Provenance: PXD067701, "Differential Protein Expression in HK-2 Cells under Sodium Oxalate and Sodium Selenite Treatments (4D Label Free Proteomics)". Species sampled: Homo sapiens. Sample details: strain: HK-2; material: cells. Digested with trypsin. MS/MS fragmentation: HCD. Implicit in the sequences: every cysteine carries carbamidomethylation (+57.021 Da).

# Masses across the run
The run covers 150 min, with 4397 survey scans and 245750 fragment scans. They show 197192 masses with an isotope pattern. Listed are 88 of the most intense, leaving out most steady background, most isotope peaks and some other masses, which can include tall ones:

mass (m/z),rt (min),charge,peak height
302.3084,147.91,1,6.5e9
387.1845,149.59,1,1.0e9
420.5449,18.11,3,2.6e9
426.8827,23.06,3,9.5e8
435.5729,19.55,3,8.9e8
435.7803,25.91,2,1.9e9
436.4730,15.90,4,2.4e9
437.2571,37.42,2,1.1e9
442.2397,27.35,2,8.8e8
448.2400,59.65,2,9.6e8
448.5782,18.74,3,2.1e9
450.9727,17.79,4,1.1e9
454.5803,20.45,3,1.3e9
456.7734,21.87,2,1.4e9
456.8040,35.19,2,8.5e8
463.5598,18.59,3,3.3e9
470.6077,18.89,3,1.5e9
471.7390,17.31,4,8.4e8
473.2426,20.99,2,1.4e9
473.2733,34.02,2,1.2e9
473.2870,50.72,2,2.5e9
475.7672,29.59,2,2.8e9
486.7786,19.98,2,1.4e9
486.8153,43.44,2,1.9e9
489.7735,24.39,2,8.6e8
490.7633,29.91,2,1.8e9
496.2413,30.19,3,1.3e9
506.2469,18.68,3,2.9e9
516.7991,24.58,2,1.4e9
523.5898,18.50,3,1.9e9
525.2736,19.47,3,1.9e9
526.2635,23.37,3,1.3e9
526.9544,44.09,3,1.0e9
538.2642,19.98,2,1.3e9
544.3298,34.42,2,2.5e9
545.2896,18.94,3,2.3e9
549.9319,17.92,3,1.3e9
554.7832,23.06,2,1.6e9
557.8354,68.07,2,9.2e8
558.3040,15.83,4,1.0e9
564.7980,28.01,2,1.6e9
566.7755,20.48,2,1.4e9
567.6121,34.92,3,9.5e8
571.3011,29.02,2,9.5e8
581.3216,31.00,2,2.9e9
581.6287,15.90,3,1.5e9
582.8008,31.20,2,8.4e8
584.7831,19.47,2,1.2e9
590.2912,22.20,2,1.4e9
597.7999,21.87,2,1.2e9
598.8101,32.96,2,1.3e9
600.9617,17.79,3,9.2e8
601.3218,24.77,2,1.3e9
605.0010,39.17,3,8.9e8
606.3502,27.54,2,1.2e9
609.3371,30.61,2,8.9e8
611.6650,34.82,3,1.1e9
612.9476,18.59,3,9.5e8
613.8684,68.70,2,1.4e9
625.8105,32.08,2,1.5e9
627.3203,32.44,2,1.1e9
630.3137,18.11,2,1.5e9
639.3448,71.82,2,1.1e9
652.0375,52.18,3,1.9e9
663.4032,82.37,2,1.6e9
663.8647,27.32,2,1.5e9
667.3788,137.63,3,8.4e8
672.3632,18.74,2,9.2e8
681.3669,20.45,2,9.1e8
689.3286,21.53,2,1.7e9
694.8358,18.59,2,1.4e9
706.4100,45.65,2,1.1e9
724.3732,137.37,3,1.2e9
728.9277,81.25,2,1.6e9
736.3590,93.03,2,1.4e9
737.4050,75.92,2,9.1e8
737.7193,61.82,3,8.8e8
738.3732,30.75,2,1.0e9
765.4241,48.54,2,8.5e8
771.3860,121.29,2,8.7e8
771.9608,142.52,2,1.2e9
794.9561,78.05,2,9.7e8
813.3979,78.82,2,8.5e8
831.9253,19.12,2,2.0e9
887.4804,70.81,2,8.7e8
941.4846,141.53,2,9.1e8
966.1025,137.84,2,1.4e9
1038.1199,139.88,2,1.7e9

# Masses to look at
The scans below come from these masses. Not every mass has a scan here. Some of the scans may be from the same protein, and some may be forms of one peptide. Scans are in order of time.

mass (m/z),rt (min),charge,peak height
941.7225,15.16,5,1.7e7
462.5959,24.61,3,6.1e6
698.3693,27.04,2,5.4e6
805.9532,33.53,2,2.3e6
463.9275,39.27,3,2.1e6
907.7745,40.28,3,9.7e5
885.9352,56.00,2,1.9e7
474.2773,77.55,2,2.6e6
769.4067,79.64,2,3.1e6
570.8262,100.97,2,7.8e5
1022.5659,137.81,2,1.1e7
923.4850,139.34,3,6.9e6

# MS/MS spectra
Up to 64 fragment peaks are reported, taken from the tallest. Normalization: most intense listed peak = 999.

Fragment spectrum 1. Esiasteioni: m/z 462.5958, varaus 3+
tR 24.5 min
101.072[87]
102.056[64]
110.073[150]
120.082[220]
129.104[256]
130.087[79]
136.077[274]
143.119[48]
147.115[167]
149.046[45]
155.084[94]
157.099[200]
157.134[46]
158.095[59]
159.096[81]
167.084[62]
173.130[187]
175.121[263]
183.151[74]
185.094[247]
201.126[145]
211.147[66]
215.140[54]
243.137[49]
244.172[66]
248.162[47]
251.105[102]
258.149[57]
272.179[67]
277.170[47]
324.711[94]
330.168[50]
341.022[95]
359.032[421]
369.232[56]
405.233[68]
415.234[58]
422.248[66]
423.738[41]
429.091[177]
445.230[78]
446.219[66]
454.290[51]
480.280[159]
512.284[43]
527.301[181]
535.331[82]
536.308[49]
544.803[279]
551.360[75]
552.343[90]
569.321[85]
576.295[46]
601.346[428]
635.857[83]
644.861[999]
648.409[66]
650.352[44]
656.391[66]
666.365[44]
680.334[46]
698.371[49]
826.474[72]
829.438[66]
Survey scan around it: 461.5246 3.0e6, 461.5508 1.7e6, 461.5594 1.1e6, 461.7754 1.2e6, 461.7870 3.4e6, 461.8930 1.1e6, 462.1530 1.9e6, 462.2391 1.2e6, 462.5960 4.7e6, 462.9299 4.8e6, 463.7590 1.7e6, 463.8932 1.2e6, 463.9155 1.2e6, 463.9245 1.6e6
Fragment matches:
m/z 175.121: y1
m/z 527.301: y5
m/z 423.738: y7^2
m/z 480.280: y8^2
m/z 544.803: y9^2
m/z 601.346: y10^2
m/z 644.861: y11^2
m/z 185.094: b2
m/z 158.095: y1-NH3
m/z 829.438: y7-NH3
m/z 635.857: y11-H2O^2
m/z 167.084: b2-H2O
m/z 157.099: a2
m/z 173.130: int. SI-CO
m/z 201.126: int. SI
m/z 215.140: int. IE-CO
m/z 243.137: int. IE
m/z 330.168: int. SIE
m/z 102.056: imm E
m/z 136.077: imm Y
Call: PSIEIYRPPASR
Est. probability: 0.99
Could also be: none close
From: Zinc finger CCCH domain-containing protein 14 (ZC3H14, Q6PJT7)

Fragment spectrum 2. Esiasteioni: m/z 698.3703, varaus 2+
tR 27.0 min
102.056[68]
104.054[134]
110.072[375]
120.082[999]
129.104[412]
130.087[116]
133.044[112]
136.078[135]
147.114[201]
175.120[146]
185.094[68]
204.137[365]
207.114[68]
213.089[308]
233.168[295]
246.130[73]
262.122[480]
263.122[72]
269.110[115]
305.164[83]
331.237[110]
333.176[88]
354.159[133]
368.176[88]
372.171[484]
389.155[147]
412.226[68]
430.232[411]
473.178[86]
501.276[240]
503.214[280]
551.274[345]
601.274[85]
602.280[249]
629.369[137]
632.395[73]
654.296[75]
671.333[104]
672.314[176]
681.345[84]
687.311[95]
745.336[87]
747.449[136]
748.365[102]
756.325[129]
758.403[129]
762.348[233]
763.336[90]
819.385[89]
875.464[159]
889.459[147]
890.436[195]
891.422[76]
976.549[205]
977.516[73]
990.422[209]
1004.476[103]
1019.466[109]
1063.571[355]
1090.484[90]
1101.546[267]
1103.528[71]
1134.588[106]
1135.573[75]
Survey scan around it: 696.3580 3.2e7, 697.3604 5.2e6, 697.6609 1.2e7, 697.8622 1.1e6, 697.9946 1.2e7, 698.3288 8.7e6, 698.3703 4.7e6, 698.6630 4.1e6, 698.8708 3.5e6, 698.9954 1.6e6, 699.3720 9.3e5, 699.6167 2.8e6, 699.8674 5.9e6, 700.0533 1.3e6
Fragment matches:
m/z 147.114: y1
m/z 331.237: y3
m/z 632.395: y6
m/z 976.549: y9
m/z 1063.571: y10
m/z 1134.588: y11
m/z 262.122: b3
m/z 129.104: y1-H2O
m/z 130.087: y1-NH3
m/z 120.082: imm F
Call: GGFASTQDTTVALK
Est. probability: 0.85
Could also be: none close
From: CD109 antigen (CD109, Q6YHK3)

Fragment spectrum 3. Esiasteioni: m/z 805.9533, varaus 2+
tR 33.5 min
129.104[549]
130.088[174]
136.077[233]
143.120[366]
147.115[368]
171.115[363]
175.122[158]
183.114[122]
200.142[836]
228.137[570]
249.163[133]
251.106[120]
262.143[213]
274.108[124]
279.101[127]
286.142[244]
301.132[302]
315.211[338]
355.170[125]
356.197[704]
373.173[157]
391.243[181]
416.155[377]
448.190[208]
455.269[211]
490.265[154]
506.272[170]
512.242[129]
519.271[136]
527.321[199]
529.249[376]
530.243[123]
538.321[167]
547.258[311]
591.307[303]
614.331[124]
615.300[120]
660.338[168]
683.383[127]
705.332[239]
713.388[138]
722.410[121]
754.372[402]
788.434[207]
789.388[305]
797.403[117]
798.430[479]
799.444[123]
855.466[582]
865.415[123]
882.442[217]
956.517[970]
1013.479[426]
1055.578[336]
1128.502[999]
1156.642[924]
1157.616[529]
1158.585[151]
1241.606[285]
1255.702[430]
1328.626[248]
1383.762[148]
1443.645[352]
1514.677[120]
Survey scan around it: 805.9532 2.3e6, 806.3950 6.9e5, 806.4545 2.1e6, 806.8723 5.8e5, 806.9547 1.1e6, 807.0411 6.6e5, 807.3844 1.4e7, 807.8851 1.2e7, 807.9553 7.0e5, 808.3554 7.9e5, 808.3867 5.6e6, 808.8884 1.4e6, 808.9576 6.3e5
Fragment matches:
m/z 147.115: y1
m/z 527.321: y5
m/z 798.430: y8
m/z 855.466: y9
m/z 956.517: y10
m/z 1055.578: y11
m/z 1156.642: y12
m/z 1255.702: y13
m/z 1383.762: y14
m/z 228.137: b2
m/z 356.197: b3
m/z 455.269: b4
m/z 129.104: y1-H2O
m/z 130.088: y1-NH3
m/z 683.383: y7-H2O
m/z 200.142: a2
Call: NIQVTVTGPSSPSPVK
Est. probability: 0.99
Could also be: none close
From: CD109 antigen (CD109, Q6YHK3)

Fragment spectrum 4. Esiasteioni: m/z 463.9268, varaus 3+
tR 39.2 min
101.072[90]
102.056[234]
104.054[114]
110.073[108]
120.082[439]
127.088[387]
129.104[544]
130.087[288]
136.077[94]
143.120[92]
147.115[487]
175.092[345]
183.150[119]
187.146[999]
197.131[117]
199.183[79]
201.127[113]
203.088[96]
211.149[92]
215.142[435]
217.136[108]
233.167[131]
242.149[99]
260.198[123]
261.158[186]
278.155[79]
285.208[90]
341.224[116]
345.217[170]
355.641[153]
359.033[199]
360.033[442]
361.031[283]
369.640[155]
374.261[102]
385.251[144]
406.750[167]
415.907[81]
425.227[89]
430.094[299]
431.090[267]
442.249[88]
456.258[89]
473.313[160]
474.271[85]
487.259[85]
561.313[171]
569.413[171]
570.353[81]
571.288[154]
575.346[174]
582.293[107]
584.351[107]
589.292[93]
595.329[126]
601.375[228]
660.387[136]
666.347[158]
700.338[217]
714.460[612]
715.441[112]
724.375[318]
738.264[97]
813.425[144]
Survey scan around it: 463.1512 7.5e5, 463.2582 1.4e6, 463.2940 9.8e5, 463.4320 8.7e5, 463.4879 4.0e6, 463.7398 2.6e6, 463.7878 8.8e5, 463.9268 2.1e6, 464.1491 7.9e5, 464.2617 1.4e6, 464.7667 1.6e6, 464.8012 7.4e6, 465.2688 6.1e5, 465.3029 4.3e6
Fragment matches:
m/z 147.115: y1
m/z 260.198: y2
m/z 473.313: y4
m/z 601.375: y5
m/z 714.460: y6
m/z 129.104: y1-H2O
m/z 130.087: y1-NH3
m/z 584.351: y5-NH3
m/z 101.072: imm Q
m/z 102.056: imm E
Call: TSSAEVTIQNVIK
Est. probability: 0.80
Could also be: none close
From: Adhesion G protein-coupled receptor E5 (ADGRE5, P48960), if the peptide is right

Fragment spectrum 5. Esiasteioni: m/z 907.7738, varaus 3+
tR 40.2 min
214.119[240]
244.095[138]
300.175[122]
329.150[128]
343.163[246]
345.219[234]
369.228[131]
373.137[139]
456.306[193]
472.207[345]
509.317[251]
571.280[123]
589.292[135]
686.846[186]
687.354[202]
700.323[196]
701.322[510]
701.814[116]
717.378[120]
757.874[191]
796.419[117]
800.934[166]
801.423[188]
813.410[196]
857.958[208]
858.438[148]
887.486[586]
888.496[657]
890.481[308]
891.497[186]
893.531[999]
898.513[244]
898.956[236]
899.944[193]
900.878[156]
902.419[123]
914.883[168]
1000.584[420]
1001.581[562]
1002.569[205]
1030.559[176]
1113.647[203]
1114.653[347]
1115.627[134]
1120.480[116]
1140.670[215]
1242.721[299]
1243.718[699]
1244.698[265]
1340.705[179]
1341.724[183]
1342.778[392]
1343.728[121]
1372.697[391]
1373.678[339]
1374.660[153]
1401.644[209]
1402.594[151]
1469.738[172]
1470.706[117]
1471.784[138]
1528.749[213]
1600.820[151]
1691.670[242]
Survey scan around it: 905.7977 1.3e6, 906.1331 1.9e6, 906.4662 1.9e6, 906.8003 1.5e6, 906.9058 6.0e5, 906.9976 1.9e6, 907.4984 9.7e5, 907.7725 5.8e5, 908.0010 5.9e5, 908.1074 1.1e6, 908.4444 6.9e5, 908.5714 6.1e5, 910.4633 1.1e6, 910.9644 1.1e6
Fragment matches:
m/z 369.228: y3
m/z 893.531: y8
m/z 1030.559: y9
m/z 1340.705: y11
m/z 1120.480: b9
m/z 1691.670: b13
m/z 914.883: b14^2
Call: FNTQCTRPDCTFYHPTINVPPR
Est. probability: 0.60
Could also be: none close
From: Zinc finger CCCH domain-containing protein 14 (ZC3H14, Q6PJT7), if the peptide is right

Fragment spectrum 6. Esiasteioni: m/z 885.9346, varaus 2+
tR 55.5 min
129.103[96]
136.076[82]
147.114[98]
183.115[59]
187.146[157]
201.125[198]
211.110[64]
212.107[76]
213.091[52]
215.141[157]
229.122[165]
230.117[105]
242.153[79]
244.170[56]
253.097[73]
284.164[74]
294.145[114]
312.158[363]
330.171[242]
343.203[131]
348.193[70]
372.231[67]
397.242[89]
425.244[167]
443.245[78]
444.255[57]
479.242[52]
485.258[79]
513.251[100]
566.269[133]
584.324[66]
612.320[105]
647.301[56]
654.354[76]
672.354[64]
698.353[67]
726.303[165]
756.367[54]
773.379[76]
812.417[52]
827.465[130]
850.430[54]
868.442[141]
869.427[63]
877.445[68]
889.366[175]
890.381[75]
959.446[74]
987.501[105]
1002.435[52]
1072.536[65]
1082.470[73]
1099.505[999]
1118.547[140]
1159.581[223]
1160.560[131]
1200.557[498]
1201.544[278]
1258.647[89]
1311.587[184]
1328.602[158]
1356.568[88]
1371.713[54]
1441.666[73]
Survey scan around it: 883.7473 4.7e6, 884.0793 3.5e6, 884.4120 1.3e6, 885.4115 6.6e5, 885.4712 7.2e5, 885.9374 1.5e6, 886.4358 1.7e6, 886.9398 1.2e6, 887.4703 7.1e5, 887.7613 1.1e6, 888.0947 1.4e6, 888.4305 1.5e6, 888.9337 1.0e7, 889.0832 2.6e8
Fragment matches:
m/z 147.114: y1
m/z 348.193: y3
m/z 479.242: y4
m/z 566.269: y5
m/z 726.303: y6
m/z 889.366: y7
m/z 1002.435: y8
m/z 1099.505: y9
m/z 1200.557: y10
m/z 1328.602: y11
m/z 229.122: b2
m/z 330.171: b3
m/z 672.354: b6
m/z 129.103: y1-H2O
m/z 1082.470: y9-NH3
m/z 1311.587: y11-NH3
m/z 812.417: y14-H2O^2
m/z 211.110: b2-H2O
m/z 312.158: b3-H2O
m/z 425.244: b4-H2O
m/z 654.354: b6-H2O
m/z 201.125: a2
m/z 187.146: int. TL-CO
m/z 212.107: int. QT-H2O
m/z 215.141: int. TL
m/z 230.117: int. QT
m/z 242.153: int. LQ
m/z 343.203: int. TLQ
m/z 136.076: imm Y
Call: EVTLQTPLYCSMNSK
Est. probability: 0.99
Could also be: none close
From: CD109 antigen (CD109, Q6YHK3)

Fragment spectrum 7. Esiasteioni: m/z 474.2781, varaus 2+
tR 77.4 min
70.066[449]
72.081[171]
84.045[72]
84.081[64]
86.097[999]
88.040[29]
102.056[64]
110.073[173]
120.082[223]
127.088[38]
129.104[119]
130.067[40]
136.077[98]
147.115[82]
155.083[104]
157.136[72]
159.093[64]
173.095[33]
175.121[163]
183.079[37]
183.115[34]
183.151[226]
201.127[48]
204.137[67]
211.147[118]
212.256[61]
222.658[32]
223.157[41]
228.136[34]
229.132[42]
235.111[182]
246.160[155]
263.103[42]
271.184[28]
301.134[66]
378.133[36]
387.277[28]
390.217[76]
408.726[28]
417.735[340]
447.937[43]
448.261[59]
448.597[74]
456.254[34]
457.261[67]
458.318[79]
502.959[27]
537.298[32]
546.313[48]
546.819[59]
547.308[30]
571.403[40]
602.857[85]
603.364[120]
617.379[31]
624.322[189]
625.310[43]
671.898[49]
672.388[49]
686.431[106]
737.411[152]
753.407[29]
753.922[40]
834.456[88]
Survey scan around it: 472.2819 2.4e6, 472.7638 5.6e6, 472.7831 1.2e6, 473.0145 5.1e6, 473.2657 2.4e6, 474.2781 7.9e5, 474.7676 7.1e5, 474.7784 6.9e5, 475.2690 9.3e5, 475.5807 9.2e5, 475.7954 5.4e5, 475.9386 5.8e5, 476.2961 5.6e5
Fragment matches:
m/z 147.115: y1
m/z 204.137: y2
m/z 390.217: y3
m/z 624.322: y5
m/z 737.411: y6
m/z 834.456: y7
m/z 417.735: y7^2
m/z 211.147: b2
m/z 129.104: y1-H2O
m/z 408.726: y7-H2O^2
m/z 183.151: a2
m/z 183.115: int. LS-H2O
m/z 201.127: int. LS
m/z 235.111: int. SF
m/z 70.066: imm P
m/z 84.081: imm K-NH3
m/z 86.097: imm L/I
m/z 120.082: imm F
m/z 159.093: imm W
Call: LPLSFWGK
Est. probability: 0.99
Could also be: none close
From: CD109 antigen (CD109, Q6YHK3)

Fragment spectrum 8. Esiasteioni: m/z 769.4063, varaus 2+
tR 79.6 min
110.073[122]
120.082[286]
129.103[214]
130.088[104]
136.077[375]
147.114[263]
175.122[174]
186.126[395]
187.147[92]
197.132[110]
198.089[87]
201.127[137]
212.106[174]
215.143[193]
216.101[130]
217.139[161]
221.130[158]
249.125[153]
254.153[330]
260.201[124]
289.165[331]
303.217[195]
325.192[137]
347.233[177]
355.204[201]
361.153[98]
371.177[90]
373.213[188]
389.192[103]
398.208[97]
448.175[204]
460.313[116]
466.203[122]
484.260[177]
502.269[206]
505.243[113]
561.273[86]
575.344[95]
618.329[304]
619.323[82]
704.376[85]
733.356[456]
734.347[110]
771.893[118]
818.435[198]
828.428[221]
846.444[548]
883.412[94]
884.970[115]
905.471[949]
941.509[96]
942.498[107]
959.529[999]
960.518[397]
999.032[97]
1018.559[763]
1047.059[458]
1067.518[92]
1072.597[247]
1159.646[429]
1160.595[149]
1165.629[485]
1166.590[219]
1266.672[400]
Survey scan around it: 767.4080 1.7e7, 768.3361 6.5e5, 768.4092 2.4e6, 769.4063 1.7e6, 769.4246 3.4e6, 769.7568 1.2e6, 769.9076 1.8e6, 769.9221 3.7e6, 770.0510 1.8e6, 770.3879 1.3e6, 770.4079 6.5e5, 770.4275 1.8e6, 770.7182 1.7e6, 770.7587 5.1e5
Fragment matches:
m/z 175.122: y1
m/z 289.165: y2
m/z 505.243: y4
m/z 618.329: y5
m/z 733.356: y6
m/z 846.444: y7
m/z 959.529: y8
m/z 1159.646: y10
m/z 466.203: b4
m/z 828.428: y7-H2O
m/z 941.509: y8-H2O
m/z 942.498: y8-NH3
m/z 361.153: b3-H2O
m/z 561.273: b5-H2O
m/z 136.077: imm Y
Call: YSQSILLDLTDNR
Est. probability: 0.99
Could also be: none close
From: CD109 antigen (CD109, Q6YHK3)

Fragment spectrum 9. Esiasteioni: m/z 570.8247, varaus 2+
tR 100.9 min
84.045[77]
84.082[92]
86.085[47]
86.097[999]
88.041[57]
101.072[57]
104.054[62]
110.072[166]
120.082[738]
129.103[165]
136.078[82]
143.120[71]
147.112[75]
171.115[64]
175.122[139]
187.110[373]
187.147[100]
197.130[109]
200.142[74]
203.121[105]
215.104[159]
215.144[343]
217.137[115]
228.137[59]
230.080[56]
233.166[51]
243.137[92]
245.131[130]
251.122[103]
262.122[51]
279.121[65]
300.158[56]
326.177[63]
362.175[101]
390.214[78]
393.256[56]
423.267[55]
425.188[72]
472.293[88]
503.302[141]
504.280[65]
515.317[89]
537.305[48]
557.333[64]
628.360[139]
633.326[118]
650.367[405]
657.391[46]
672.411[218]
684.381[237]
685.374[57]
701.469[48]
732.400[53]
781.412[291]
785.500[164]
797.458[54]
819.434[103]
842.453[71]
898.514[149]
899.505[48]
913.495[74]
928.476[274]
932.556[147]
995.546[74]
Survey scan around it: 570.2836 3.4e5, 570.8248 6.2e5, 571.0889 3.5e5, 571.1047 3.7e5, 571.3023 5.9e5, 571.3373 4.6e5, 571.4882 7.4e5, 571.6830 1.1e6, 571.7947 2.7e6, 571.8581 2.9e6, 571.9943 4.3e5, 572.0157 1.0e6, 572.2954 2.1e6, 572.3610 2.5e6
Fragment matches:
m/z 147.112: y1
m/z 423.267: y3
m/z 537.305: y4
m/z 684.381: y5
m/z 797.458: y6
m/z 898.514: y7
m/z 243.137: b2
m/z 129.103: y1-H2O
m/z 326.177: b3-H2O
m/z 215.144: a2
m/z 425.188: int. FNY
m/z 84.045: imm E-H2O
m/z 84.082: imm K-NH3
m/z 86.097: imm L/I
m/z 120.082: imm F
m/z 136.078: imm Y
Call: EITIFNYLK
Est. probability: 0.85
Could also be: none close
From: CD109 antigen (CD109, Q6YHK3)

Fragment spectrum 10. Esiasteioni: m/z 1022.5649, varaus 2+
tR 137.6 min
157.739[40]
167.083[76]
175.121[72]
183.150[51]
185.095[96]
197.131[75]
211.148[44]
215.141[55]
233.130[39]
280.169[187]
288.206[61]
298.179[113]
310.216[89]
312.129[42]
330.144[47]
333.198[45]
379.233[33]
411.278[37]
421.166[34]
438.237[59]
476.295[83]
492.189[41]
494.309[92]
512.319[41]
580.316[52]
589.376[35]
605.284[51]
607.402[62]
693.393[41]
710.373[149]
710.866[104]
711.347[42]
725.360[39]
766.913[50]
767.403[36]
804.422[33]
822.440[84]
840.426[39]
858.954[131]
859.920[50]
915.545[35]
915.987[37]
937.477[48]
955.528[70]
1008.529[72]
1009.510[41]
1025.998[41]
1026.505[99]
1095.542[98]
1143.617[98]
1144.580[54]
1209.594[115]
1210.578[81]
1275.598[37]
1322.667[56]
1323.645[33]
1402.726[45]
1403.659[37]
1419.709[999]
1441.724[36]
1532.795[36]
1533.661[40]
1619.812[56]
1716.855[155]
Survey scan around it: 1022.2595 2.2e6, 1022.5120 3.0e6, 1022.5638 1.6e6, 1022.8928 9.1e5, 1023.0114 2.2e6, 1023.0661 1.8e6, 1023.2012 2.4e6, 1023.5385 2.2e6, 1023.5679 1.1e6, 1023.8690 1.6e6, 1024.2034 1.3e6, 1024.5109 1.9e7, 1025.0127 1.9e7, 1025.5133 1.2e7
Fragment matches:
m/z 175.121: y1
m/z 288.206: y2
m/z 580.316: y4
m/z 693.393: y5
m/z 822.440: y6
m/z 937.477: y7
m/z 1008.529: y8
m/z 1095.542: y9
m/z 1209.594: y10
m/z 605.284: y10^2
m/z 1322.667: y11
m/z 1419.709: y12
m/z 710.373: y12^2
m/z 1532.795: y13
m/z 766.913: y13^2
m/z 1619.812: y14
m/z 1716.855: y15
m/z 858.954: y15^2
m/z 215.141: b2
m/z 512.319: b5
m/z 804.422: y6-H2O
m/z 1402.726: y12-NH3
m/z 197.131: b2-H2O
m/z 310.216: b3-H2O
m/z 494.309: b5-H2O
m/z 167.083: int. PS-H2O
m/z 183.150: int. LP-CO
m/z 185.095: int. PS
m/z 211.148: int. LP
m/z 280.169: int. LPS-H2O
m/z 298.179: int. LPS
Call: LTLPSLPLNSADEIYELR
Est. probability: 0.99
Could also be: none close
From: CD109 antigen (CD109, Q6YHK3)

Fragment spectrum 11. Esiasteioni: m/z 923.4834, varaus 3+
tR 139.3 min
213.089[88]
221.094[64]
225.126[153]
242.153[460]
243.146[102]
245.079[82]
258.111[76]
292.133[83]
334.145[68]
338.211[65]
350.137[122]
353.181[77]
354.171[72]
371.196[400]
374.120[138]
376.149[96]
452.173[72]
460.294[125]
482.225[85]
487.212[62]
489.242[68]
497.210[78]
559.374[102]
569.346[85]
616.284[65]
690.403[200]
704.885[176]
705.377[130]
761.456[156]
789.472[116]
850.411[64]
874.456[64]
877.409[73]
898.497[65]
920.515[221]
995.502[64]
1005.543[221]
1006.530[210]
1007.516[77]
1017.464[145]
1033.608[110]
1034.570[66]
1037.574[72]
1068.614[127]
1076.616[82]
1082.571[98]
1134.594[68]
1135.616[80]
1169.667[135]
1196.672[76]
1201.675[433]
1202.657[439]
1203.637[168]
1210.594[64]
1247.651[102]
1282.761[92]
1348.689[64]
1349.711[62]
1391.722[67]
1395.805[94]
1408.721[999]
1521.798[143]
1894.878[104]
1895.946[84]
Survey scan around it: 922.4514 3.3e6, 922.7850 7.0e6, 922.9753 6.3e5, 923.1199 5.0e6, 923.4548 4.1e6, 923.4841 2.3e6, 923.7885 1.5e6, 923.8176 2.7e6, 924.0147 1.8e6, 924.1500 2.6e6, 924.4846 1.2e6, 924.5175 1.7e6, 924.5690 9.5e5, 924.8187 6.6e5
Fragment matches:
m/z 460.294: y4
m/z 690.403: y6
m/z 789.472: y7
m/z 920.515: y8
m/z 1033.608: y9
m/z 1196.672: y10
m/z 1408.721: y12
m/z 704.885: y12^2
m/z 1521.798: y13
m/z 242.153: b2
m/z 371.196: b3
m/z 874.456: b8
m/z 1391.722: y12-NH3
m/z 225.126: b2-NH3
m/z 353.181: b3-H2O
m/z 354.171: b3-NH3
m/z 292.133: int. GAY
m/z 374.120: int. DEE
m/z 487.212: int. DEEL
m/z 489.242: int. LPDY
Call: LQELGAYVDEELPDYIMVMVANKK
Est. probability: 0.90
Could also be: none close
From: Zinc finger CCCH domain-containing protein 14 (ZC3H14, Q6PJT7)

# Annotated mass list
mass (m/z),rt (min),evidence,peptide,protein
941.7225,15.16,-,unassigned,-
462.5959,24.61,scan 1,PSIEIYRPPASR,ZC3H14
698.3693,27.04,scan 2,GGFASTQDTTVALK,CD109
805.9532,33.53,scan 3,NIQVTVTGPSSPSPVK,CD109
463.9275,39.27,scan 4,TSSAEVTIQNVIK (uncertain),"ADGRE5, if the peptide is right"
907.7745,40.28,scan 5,FNTQCTRPDCTFYHPTINVPPR (uncertain),"ZC3H14, if the peptide is right"
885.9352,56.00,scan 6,EVTLQTPLYCSMNSK,CD109
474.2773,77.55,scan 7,LPLSFWGK,CD109
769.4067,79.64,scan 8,YSQSILLDLTDNR,CD109
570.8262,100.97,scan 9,EITIFNYLK,CD109
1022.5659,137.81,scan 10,LTLPSLPLNSADEIYELR,CD109
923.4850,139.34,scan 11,LQELGAYVDEELPDYIMVMVANKK,ZC3H14

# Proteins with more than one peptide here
- Scans 1 and 11: 2 peptides of Zinc finger CCCH domain-containing protein 14 (ZC3H14, Q6PJT7). These scans cover residues 19-42 and 210-221 of its 736 residues. Scan 5 may belong here too.
- Scans 2, 3, 6, 7, 8, 9 and 10: 7 peptides of CD109 antigen (CD109, Q6YHK3). These scans cover residues 88-105, 230-244, 269-276, 767-775, 860-872, 1176-1189 and 1204-1219 of its 1445 residues.